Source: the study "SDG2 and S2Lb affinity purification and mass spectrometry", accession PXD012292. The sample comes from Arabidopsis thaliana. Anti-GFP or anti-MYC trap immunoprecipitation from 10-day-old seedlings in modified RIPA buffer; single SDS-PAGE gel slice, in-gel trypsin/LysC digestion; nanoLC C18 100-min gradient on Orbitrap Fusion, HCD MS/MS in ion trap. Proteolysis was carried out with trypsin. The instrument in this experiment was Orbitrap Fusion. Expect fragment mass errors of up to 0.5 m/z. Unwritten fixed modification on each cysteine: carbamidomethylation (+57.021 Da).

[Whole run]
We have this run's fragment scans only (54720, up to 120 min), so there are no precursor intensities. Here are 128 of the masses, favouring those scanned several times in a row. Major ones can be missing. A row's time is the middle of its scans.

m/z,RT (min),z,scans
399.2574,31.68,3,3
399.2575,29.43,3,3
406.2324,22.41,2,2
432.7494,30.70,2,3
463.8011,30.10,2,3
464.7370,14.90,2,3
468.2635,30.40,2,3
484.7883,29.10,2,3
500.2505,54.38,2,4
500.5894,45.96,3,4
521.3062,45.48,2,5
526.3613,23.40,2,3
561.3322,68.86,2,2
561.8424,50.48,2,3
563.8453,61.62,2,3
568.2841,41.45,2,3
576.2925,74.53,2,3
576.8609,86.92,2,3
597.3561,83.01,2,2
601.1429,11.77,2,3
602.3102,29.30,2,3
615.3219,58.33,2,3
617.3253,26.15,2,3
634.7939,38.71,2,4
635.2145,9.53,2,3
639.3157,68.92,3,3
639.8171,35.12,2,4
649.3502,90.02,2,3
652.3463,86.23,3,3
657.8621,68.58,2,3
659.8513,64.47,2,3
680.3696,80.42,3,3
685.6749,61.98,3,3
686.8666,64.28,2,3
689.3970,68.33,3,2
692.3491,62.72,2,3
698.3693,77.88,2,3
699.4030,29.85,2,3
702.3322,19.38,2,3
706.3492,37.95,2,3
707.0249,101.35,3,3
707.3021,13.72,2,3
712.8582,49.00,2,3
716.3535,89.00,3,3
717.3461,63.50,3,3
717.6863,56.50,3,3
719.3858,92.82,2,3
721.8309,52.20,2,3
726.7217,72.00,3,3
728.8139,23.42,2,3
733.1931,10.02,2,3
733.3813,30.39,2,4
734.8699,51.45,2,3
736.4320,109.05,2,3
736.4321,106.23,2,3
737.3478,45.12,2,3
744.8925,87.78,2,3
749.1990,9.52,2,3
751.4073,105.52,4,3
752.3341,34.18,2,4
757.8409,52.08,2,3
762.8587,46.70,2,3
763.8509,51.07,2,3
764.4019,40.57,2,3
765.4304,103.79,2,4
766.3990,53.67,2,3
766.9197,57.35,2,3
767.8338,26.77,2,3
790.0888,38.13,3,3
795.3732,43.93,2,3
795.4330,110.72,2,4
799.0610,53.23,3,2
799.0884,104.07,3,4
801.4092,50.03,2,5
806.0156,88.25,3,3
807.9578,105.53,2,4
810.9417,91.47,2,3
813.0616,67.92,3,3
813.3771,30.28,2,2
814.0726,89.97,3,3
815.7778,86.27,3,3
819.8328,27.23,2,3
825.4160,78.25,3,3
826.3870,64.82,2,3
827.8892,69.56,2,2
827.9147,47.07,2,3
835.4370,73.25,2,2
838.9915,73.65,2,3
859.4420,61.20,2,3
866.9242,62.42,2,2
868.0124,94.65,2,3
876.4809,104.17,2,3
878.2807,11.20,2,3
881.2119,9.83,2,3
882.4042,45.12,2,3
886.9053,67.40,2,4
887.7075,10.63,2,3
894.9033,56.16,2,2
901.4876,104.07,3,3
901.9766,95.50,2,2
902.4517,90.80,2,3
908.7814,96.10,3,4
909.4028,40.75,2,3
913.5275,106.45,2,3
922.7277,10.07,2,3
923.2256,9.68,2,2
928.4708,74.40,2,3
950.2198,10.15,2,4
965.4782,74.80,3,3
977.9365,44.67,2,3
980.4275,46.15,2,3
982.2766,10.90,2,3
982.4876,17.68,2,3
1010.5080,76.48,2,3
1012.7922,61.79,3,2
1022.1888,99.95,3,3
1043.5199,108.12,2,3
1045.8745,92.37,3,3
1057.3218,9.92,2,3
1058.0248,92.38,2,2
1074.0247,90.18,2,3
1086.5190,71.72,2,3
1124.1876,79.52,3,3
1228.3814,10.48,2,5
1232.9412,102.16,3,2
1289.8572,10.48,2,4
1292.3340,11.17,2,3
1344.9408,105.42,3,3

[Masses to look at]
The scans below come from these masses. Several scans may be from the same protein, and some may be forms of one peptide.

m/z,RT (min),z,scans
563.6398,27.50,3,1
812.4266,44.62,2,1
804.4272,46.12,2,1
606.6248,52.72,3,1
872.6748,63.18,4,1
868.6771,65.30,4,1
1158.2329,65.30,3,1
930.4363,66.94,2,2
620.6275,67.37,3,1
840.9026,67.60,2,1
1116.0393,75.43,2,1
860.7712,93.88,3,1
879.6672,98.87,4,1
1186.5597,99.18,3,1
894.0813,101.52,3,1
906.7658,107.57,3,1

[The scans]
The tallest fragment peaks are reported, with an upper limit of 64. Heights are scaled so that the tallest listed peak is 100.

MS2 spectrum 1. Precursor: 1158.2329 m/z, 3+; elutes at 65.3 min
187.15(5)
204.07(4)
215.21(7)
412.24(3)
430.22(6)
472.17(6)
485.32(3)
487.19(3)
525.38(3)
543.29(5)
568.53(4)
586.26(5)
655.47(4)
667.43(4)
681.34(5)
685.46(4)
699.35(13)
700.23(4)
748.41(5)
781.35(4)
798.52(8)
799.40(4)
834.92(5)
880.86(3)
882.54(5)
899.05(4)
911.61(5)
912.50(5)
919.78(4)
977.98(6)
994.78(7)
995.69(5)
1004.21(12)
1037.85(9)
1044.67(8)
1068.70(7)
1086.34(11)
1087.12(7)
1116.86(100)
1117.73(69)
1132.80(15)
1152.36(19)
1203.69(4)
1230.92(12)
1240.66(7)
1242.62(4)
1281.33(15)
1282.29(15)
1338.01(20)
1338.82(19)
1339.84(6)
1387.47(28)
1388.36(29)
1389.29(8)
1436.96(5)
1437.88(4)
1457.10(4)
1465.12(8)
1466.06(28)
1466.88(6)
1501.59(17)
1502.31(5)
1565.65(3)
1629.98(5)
Ranking:
1) ITEQAGVVLTLDPKPIEGDWN[Deamidated]GAGCHTNYSTK (prob. 0.50)
2) ITEQAGVVLTLDPKPIEGDWNGAGCHTN[Deamidated]YSTK (prob. 0.20)
3) ITEQAGVVLTLDPKPIEGDWNGAGCHTNYSTK at M+1 (prob. 0.15)
Marked peaks, taking the likeliest candidate:
- 187.15: a2
- 215.21: b2
- 472.17: b4
- 525.38: b5-18
- 543.29: b5
- 681.34: b7-18
- 699.35: b7
- 700.23: b7 M+1
- 798.52: b8
- 799.40: b8 M+1
- 834.92: y15^2
- 911.61: b9
- 994.78: b10-18
- 995.69: b10-18 M+1
- 1004.21: y18^2
- 1068.70: y19^2
- 1116.86: y20^2
- 1152.36: precursor-18^3
- 1203.69: b23^2
- 1230.92: y22^2
- 1240.66: b12
- 1281.33: y23^2
- 1338.01: y24^2 or b13
- 1387.47: y25^2
- 1466.06: y27^2 or b14
- 1501.59: y28^2
- 1565.65: y29^2
- 1629.98: y30^2

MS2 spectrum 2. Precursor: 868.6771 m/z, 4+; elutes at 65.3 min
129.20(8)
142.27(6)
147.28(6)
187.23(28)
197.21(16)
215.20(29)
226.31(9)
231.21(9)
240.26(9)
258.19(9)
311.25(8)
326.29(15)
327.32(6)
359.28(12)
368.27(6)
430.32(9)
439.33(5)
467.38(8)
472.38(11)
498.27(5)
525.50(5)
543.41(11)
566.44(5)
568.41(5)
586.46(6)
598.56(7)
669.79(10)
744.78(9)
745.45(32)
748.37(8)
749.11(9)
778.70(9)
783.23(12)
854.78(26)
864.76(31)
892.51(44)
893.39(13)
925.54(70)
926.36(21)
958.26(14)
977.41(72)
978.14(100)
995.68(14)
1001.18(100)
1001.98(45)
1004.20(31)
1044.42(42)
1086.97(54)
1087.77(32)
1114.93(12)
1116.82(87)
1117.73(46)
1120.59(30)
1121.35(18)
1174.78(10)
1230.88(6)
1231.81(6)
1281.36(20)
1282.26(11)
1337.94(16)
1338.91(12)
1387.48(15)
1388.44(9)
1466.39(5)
Ranking:
1) ITEQAGVVLTLDPKPIEGDWNGAGCHTNYSTK (prob. 0.99)
Marked peaks:
- 129.20: y1-18
- 147.28: y1
- 187.23: a2
- 197.21: b2-18
- 215.20: b2
- 231.21: y2-17
- 326.29: b3-18
- 472.38: b4
- 498.27: y4
- 543.41: b5
- 598.56: y11^2
- 744.78: y20^3
- 748.37: y13^2
- 783.23: y21^3
- 854.78: y23^3
- 892.51: y24^3
- 925.54: y25^3
- 958.26: y26^3
- 977.41: y27^3
- 1001.18: y28^3
- 1004.20: y18^2
- 1086.97: y30^3
- 1116.82: y20^2
- 1120.59: y31^3 or y10-18
- 1230.88: y22^2
- 1281.36: y23^2
- 1337.94: y24^2 or b13
- 1387.48: y25^2

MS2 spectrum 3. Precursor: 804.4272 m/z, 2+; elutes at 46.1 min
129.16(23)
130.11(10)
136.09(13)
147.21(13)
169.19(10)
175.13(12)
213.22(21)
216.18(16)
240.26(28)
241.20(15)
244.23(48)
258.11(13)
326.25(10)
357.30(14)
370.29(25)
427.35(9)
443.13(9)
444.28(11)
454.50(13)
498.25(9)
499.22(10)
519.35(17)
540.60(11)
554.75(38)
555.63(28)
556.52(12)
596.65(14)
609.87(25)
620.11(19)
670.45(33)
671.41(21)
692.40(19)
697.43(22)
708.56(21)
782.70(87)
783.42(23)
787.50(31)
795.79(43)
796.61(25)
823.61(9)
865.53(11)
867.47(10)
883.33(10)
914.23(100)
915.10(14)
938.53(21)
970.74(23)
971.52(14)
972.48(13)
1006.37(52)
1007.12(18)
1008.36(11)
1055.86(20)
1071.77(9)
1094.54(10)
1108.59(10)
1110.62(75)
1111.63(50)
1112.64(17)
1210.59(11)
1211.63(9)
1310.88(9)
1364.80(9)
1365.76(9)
Ranking:
1) [Delta:H(2)C(2)]-TIEKPVEDPSELPK (prob. 0.70)
Marked peaks:
- 129.16: y1-18
- 147.21: y1
- 213.22: a2
- 241.20: b2
- 244.23: y2
- 357.30: y3
- 370.29: b3
- 498.25: b4
- 620.11: y11^2
- 670.45: y6
- 795.79: precursor-18^2
- 823.61: b7
- 938.53: b8
- 1110.62: y10
- 1111.63: y10 M+1
- 1364.80: b12
- 1365.76: b12 M+1

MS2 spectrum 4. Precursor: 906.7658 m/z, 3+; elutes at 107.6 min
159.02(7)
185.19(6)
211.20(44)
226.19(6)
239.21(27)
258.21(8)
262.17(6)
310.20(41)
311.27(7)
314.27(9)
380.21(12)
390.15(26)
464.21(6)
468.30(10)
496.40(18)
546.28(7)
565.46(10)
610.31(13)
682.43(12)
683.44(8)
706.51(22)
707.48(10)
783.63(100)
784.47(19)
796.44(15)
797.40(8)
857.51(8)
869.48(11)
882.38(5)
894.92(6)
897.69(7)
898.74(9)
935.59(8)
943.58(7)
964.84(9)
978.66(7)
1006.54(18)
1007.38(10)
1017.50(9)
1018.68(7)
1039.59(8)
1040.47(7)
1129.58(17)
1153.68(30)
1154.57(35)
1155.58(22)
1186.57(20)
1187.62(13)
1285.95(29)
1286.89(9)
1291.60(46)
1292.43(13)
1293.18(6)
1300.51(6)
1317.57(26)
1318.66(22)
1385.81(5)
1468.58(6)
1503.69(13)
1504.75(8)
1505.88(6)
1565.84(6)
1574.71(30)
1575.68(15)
Ranking:
1) [Acetyl]-WPLGWPVGAFPGPQGPYYCGVGADK (prob. 0.90)
Marked peaks:
- 159.02: immonium W
- 262.17: y2
- 390.15: y4
- 468.30: a4 or b8^2
- 496.40: b4
- 546.28: y6
- 565.46: y10^2
- 682.43: b5
- 706.51: y13^2 or y7
- 783.63: y15^2
- 869.48: y8
- 935.59: b8
- 978.66: a9
- 1006.54: b9
- 1007.38: b9 M+1
- 1129.58: y10
- 1153.68: b10
- 1186.57: y11
- 1187.62: y11 M+1
- 1468.58: y14
- 1565.84: y15

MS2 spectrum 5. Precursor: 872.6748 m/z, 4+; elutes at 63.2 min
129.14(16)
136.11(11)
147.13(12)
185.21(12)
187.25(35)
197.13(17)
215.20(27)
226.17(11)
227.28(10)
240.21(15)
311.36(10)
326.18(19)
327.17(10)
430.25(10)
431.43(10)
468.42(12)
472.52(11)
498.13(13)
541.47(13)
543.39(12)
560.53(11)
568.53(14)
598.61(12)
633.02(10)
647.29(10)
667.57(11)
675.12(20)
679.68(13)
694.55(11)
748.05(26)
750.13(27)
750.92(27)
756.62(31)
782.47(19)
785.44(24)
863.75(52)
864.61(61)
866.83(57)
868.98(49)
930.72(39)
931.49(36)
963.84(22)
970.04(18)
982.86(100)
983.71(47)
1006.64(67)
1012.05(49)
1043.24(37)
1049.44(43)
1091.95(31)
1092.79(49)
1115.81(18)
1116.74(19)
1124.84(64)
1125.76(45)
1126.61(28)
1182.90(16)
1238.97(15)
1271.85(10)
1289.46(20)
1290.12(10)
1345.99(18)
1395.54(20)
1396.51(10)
Ranking:
1) ITEQAGVVLTLDPKPIEGDW[Oxidation]NGAGCHTNYSTK (prob. 0.40)
2) ITEQAGVVLTLDPKPIEGDWNGAGCH[Oxidation]TNYSTK (prob. 0.25)
These differ only in where the modification sits.
Marked peaks, taking the likeliest candidate:
- 129.14: y1-18
- 136.11: immonium Y
- 147.13: y1
- 187.25: a2
- 197.13: b2-18
- 215.20: b2
- 326.18: b3-18
- 498.13: y4
- 543.39: b5
- 675.12: y18^3
- 750.13: y20^3
- 756.62: y13^2
- 930.72: y25^3
- 963.84: y17^2 or y26^3
- 982.86: y27^3
- 1006.64: y28^3
- 1012.05: y18^2
- 1091.95: y30^3
- 1124.84: y20^2
- 1238.97: y22^2
- 1289.46: y23^2
- 1345.99: y24^2
- 1395.54: y25^2

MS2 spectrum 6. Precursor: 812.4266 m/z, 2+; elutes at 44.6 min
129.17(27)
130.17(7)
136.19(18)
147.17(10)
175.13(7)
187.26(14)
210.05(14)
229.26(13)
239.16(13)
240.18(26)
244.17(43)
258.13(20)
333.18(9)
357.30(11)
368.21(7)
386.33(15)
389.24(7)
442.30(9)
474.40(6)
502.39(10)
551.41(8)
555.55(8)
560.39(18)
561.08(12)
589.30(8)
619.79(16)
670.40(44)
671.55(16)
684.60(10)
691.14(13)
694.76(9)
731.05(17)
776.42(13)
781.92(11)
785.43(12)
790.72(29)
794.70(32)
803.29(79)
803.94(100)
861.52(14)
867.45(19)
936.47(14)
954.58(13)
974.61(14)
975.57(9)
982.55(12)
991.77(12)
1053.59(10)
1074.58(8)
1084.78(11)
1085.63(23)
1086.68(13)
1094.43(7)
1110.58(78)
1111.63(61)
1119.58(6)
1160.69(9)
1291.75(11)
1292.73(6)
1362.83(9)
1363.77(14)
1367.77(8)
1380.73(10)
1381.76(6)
Ranking:
1) [Acetyl]-TIEKPVEDPSELPK (prob. 0.65)
Marked peaks:
- 129.17: y1-18
- 147.17: y1
- 229.26: a2
- 239.16: b2-18
- 244.17: y2
- 357.30: y3
- 368.21: b3-18
- 386.33: b3
- 619.79: y11^2
- 670.40: y6
- 671.55: y6 M+1
- 684.60: y12^2
- 785.43: y7
- 803.29: precursor-18^2
- 936.47: b8-18
- 954.58: b8
- 1110.58: y10
- 1111.63: y10 M+1
- 1362.83: b12-18
- 1363.77: b12-17
- 1367.77: y12
- 1380.73: b12
- 1381.76: b12 M+1

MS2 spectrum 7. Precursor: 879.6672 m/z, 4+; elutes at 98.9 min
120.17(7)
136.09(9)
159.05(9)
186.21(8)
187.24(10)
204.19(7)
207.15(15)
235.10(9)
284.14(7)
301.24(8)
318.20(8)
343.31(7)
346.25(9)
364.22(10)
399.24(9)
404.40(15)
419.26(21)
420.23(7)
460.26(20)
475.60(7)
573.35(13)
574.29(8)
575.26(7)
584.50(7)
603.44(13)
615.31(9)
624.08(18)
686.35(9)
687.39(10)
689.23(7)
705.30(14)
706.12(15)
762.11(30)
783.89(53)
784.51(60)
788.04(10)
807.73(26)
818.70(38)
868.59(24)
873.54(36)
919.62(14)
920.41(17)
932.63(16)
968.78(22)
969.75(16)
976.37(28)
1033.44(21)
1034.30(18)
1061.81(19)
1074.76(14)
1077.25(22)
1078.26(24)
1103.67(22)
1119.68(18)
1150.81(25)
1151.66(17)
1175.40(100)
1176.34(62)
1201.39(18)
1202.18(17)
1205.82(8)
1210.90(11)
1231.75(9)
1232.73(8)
Ranking:
1) WNYDGSSTGQAPGEDSEVILYPQAIFRDPFR (prob. 0.90)
Marked peaks:
- 120.17: immonium F
- 136.09: immonium Y
- 159.05: immonium W
- 284.14: b2-17
- 301.24: b2
- 419.26: y3
- 420.23: y3 M+1
- 584.50: b11^2
- 624.08: y10^2
- 705.30: b6-18 or y11^2
- 762.11: y12^2
- 807.73: y21^3
- 818.70: y13^2
- 976.37: y16^2
- 1033.44: y17^2
- 1175.40: y20^2
- 1210.90: y21^2

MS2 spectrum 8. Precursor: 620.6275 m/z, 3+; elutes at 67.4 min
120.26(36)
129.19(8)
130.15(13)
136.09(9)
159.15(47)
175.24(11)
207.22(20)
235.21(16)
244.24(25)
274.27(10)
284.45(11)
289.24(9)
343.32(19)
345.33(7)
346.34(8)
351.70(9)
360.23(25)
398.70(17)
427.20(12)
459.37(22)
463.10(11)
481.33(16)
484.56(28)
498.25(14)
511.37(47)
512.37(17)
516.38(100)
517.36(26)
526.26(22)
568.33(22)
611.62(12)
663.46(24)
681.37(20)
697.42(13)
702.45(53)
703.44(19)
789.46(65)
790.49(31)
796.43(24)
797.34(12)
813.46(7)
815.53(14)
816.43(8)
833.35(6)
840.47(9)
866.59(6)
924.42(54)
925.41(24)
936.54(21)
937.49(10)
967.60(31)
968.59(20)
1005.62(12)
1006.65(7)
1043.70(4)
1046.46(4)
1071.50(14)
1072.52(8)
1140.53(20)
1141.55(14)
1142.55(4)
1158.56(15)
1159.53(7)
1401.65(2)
Ranking: unidentified

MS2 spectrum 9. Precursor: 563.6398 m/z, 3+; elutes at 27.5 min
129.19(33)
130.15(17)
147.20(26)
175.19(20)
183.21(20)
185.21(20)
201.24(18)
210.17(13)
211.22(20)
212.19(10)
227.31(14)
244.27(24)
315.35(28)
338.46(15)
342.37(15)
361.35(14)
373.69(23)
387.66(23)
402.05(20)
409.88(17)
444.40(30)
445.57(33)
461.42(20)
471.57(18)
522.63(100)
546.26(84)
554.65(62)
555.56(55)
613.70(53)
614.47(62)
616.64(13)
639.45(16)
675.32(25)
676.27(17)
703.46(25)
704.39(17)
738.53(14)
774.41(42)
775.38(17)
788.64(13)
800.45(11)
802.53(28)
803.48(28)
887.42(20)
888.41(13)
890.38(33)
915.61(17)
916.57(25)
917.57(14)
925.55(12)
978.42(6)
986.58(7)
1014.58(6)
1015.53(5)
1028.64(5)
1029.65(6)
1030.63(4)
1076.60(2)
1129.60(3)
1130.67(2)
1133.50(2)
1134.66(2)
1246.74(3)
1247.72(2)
Ranking:
1) RPTCCVLVM[Oxidation]LKPAK (prob. 0.99)
Marked peaks:
- 129.19: a1 or y1-18
- 147.20: y1
- 201.24: y2-17
- 315.35: y3
- 338.46: b5^2
- 387.66: b6^2
- 402.05: y7^2
- 444.40: b7^2
- 445.57: y11^3
- 675.32: b5
- 703.46: y6
- 774.41: b6
- 775.38: b6 M+1
- 802.53: y7
- 887.42: b7
- 888.41: b7 M+1
- 915.61: y8
- 986.58: b8
- 1014.58: y9
- 1015.53: y9 M+1
- 1133.50: b9
- 1246.74: b10
- 1247.72: b10 M+1

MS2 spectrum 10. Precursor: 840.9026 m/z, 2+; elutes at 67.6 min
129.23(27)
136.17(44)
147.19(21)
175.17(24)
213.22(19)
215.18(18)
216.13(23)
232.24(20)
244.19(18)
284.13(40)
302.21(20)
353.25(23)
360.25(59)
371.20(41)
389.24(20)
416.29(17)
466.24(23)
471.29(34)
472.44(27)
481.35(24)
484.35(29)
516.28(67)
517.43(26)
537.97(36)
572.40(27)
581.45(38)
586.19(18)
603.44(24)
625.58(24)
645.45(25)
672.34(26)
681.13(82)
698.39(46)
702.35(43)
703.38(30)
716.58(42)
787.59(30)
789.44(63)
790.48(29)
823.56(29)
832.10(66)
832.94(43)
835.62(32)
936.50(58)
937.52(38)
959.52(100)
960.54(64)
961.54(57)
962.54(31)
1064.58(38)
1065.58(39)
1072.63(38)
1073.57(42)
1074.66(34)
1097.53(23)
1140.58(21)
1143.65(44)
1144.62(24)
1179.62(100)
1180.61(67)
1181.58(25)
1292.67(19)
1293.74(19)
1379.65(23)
Ranking:
1) ETASIDQFSWGVANR (prob. 0.99)
Marked peaks:
- 175.17: y1
- 213.22: b2-18
- 284.13: b3-18
- 302.21: b3
- 360.25: y3
- 371.20: b4-18
- 389.24: b4
- 484.35: b5-18
- 516.28: y5
- 517.43: y5 M+1
- 702.35: y6
- 789.44: y7
- 790.48: y7 M+1
- 832.10: precursor-18^2
- 936.50: y8
- 937.52: y8 M+1
- 1064.58: y9
- 1179.62: y10
- 1180.61: y10 M+1
- 1292.67: y11
- 1293.74: y11 M+1
- 1379.65: y12

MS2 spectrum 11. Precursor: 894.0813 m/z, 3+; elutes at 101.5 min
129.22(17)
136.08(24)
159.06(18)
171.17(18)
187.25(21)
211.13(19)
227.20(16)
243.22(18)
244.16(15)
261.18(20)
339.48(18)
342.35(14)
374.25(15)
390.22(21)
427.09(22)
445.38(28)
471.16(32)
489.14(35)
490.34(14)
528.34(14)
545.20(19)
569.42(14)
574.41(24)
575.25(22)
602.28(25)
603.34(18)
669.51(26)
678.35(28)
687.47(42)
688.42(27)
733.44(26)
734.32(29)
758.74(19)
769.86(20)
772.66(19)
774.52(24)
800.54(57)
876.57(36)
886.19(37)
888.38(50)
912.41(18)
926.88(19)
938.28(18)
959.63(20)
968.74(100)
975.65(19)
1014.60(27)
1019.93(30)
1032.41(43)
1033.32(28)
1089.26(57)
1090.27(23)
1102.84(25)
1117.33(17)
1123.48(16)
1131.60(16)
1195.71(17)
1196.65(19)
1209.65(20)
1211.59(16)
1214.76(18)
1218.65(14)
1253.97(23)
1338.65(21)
Ranking:
1) AVCCMHMGNFEEAETLLLEALNK (prob. 0.90)
Marked peaks:
- 129.22: y1-18
- 171.17: b2
- 243.22: y2-18
- 261.18: y2
- 374.25: y3
- 445.38: y4
- 574.41: y5
- 669.51: b11^2 or y6-18
- 687.47: y6
- 800.54: y7
- 888.38: precursor-18^3
- 1014.60: y9
- 1214.76: y11

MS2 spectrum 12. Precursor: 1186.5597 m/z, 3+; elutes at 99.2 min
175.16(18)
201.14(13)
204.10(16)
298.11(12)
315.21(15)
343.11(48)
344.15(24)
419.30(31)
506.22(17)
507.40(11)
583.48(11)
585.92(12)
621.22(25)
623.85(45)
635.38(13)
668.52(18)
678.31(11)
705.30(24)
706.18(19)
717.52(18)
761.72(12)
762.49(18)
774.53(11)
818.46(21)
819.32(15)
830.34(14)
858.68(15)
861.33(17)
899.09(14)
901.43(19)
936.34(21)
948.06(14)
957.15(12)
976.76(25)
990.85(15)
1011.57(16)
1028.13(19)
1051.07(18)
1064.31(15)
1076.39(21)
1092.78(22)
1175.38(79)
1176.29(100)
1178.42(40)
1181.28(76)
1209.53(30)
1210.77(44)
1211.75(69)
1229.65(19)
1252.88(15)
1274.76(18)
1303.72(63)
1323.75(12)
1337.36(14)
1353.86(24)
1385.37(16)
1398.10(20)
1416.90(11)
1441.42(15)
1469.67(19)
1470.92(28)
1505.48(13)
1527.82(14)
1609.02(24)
Ranking:
1) [Acetyl]-WNYDGSSTGQAPGEDSEVILYPQAIFRDPFR (prob. 0.40)
Marked peaks:
- 175.16: y1
- 201.14: a1
- 315.21: a2
- 343.11: b2
- 419.30: y3
- 506.22: b3
- 621.22: b4
- 623.85: y10^2
- 678.31: b5
- 818.46: y13^2
- 936.34: b8-17
- 1175.38: y20^2
- 1209.53: b11
- 1210.77: y21^2
- 1229.65: y10-17
- 1274.76: y22^2
- 1353.86: y24^2
- 1469.67: y27^2

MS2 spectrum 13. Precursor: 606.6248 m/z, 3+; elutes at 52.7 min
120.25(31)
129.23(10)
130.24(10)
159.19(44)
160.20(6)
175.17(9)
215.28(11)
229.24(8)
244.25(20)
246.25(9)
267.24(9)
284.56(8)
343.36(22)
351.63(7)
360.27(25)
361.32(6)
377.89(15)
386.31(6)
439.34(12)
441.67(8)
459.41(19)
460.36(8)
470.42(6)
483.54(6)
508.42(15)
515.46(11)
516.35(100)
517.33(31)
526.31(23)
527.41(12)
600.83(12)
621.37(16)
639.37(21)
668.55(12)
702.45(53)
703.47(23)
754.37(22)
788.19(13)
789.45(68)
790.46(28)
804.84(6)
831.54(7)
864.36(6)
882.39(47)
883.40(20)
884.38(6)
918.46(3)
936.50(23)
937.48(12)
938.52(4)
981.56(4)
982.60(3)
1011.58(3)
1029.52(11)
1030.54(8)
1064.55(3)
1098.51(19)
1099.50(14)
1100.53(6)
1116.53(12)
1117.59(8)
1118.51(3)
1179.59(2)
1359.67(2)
Relative to scan 10, this peptide measures about 137.06 Da heavier. Shared peaks include scan 10's y1, y3, y5, y6, y7, y8, y9 and y10. Moved by the same mass: scan 10's b3 to 439.34 (b4 here), b4 to 526.31 (b5 here).
Ranking:
1) HETASIDQFSWGVANR (prob. 0.98)
Marked peaks:
- 120.25: immonium F
- 159.19: immonium W
- 175.17: y1
- 267.24: b2
- 360.27: y3
- 361.32: y3 M+1
- 377.89: b7^2
- 439.34: b4
- 441.67: b8^2
- 459.41: y4
- 460.36: y4 M+1
- 515.46: b9^2
- 516.35: y5
- 517.33: y5 M+1
- 526.31: b5
- 600.83: precursor-18^3
- 621.37: b6-18
- 639.37: b6
- 702.45: y6
- 703.47: y6 M+1
- 754.37: b7
- 789.45: y7
- 790.46: y7 M+1
- 864.36: b8-18
- 882.39: b8
- 883.40: b8 M+1
- 918.46: y8-18
- 936.50: y8
- 937.48: y8 M+1
- 1011.58: b9-18
- 1029.52: b9
- 1030.54: b9 M+1
- 1064.55: y9
- 1098.51: b10-18
- 1099.50: b10-18 M+1
- 1116.53: b10
- 1117.59: b10 M+1
- 1179.59: y10
- 1359.67: b12

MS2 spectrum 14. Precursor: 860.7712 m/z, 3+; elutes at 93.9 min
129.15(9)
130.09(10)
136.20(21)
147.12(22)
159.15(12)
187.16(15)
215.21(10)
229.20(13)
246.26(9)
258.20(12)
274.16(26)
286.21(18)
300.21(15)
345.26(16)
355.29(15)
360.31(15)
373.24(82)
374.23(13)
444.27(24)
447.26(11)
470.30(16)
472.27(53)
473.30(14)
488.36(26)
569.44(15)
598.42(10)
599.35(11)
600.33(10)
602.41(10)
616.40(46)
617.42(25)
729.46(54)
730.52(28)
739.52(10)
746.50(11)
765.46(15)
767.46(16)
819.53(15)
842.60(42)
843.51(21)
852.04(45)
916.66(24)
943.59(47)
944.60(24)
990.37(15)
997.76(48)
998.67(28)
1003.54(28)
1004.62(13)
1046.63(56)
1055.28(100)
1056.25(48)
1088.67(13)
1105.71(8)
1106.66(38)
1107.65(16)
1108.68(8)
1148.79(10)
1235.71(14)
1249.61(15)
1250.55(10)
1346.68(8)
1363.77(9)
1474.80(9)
Ranking:
1) VSGEVPW[Oxidation]FGIEQEYTLLQQNVK (prob. 0.60)
2) VSGEVP[Oxidation]WFGIEQEYTLLQQNVK (prob. 0.15)
These differ only in where the modification sits.
Marked peaks, taking the likeliest candidate:
- 129.15: y1-18
- 130.09: y1-17
- 136.20: immonium Y
- 147.12: y1
- 159.15: a2
- 187.16: b2
- 229.20: y2-17
- 246.26: y2
- 345.26: a4
- 355.29: b4-18
- 360.31: y3
- 373.24: b4
- 374.23: b4 M+1
- 444.27: a5
- 470.30: y4-18
- 472.27: b5
- 473.30: b5 M+1
- 488.36: y4
- 569.44: b6
- 598.42: y5-18
- 599.35: y5-17
- 616.40: y5
- 729.46: y6
- 730.52: y6 M+1
- 819.53: b14^2
- 842.60: y7
- 843.51: y7 M+1
- 943.59: y8
- 944.60: y8 M+1
- 997.76: y16-18^2
- 1055.28: y17^2
- 1088.67: b10 or y9-18
- 1106.66: y9
- 1107.65: y9 M+1
- 1235.71: y10
- 1363.77: y11
- 1474.80: b13 or y12-18

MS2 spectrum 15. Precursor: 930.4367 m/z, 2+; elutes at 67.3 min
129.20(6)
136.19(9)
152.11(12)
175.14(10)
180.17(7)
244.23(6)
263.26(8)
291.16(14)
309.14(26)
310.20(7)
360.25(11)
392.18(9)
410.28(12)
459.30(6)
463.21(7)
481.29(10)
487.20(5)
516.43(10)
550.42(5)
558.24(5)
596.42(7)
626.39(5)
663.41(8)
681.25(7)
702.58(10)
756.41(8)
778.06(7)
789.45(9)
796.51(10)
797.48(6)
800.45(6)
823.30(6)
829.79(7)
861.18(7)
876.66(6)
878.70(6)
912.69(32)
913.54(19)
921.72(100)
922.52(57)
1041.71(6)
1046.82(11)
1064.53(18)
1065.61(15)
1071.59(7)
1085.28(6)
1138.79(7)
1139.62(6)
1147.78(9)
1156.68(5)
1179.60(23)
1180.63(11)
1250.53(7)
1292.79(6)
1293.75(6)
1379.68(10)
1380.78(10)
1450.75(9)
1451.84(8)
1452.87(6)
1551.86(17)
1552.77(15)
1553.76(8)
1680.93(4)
Compared with scan 13, the neutral mass is about 42.01 Da heavier. Recurring here: that scan's y1, y3, y4, y5, y6, y7, y9 and y10. Moved by the same mass: that scan's b2 to 309.14, b4 to 481.29, b7 to 796.51, b9 to 1071.59.
Ranking:
1) [Acetyl]-HETASIDQFSWGVANR (prob. 0.85)
Marked peaks:
- 152.11: a1
- 175.14: y1
- 180.17: b1
- 291.16: b2-18
- 309.14: b2
- 360.25: y3
- 392.18: b3-18
- 410.28: b3
- 459.30: y4
- 463.21: b4-18
- 481.29: b4
- 516.43: y5
- 550.42: b5-18
- 663.41: b6-18
- 702.58: y6
- 789.45: y7
- 796.51: b7
- 797.48: b7 M+1
- 921.72: precursor-18^2
- 1064.53: y9
- 1065.61: y9 M+1
- 1071.59: b9
- 1179.60: y10
- 1180.63: y10 M+1
- 1292.79: y11
- 1293.75: y11 M+1
- 1379.68: y12
- 1380.78: y12 M+1
- 1450.75: y13
- 1451.84: y13 M+1
- 1551.86: y14
- 1552.77: y14 M+1
- 1680.93: y15

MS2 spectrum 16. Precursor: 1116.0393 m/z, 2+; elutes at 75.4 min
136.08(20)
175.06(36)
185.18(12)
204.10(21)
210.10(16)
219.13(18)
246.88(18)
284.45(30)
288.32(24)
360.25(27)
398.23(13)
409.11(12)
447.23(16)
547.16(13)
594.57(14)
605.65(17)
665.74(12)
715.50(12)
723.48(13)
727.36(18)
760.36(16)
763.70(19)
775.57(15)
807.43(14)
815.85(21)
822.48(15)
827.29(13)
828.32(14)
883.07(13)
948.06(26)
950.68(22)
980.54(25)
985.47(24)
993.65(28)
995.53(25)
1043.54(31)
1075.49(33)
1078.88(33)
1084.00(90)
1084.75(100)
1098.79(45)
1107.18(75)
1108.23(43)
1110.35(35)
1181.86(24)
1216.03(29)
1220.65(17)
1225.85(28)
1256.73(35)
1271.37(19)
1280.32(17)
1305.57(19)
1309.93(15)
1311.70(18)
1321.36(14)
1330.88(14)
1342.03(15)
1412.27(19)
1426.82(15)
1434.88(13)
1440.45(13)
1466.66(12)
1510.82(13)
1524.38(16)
Ranking:
1) M[Oxidation]VLSGEGSDEILGGYLYFHK (prob. 0.90)
Marked peaks:
- 136.08: immonium Y
- 219.13: a2
- 246.88: b2
- 284.45: y2
- 360.25: b3
- 447.23: b4
- 1107.18: precursor-18^2

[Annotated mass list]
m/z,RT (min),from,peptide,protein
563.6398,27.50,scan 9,RPTCCVLVM[Oxidation]LKPAK,At5g08180
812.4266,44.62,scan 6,[Acetyl]-TIEKPVEDPSELPK (uncertain),"GLN2, if the peptide is right"
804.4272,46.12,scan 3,[Delta:H(2)C(2)]-TIEKPVEDPSELPK (uncertain),"GLN2, if the peptide is right"
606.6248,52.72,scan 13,HETASIDQFSWGVANR,GLN2
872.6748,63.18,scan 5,ITEQAGVVLTLDPKPIEGDW[Oxidation]NGAGCHTNYSTK (only a guess),"GLN2, if the peptide is right"
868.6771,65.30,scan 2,ITEQAGVVLTLDPKPIEGDWNGAGCHTNYSTK,GLN2
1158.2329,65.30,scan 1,ITEQAGVVLTLDPKPIEGDWN[Deamidated]GAGCHTNYSTK (modification uncertain),GLN2
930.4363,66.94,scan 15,[Acetyl]-HETASIDQFSWGVANR,GLN2
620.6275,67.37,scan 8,unlabelled,-
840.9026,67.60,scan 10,ETASIDQFSWGVANR,GLN2
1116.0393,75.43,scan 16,M[Oxidation]VLSGEGSDEILGGYLYFHK,ASN2
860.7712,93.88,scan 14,VSGEVPW[Oxidation]FGIEQEYTLLQQNVK (uncertain),"GLN2, if the peptide is right"
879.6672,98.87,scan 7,WNYDGSSTGQAPGEDSEVILYPQAIFRDPFR,GLN2
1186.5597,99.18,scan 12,[Acetyl]-WNYDGSSTGQAPGEDSEVILYPQAIFRDPFR (only a guess),"GLN2, if the peptide is right"
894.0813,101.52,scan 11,AVCCMHMGNFEEAETLLLEALNK,At1g30630
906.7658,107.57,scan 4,[Acetyl]-WPLGWPVGAFPGPQGPYYCGVGADK,GLN2

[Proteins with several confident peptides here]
- Scans 1, 2, 4, 7, 10, 13 and 15: 5 peptides of Glutamine synthetase, chloroplastic/mitochondrial (GLN2, Q43127). These scans cover residues 111-141, 199-223, 282-313 and 354-369 of its 430 residues. Scans 3, 5, 6, 12 and 14 may belong here too.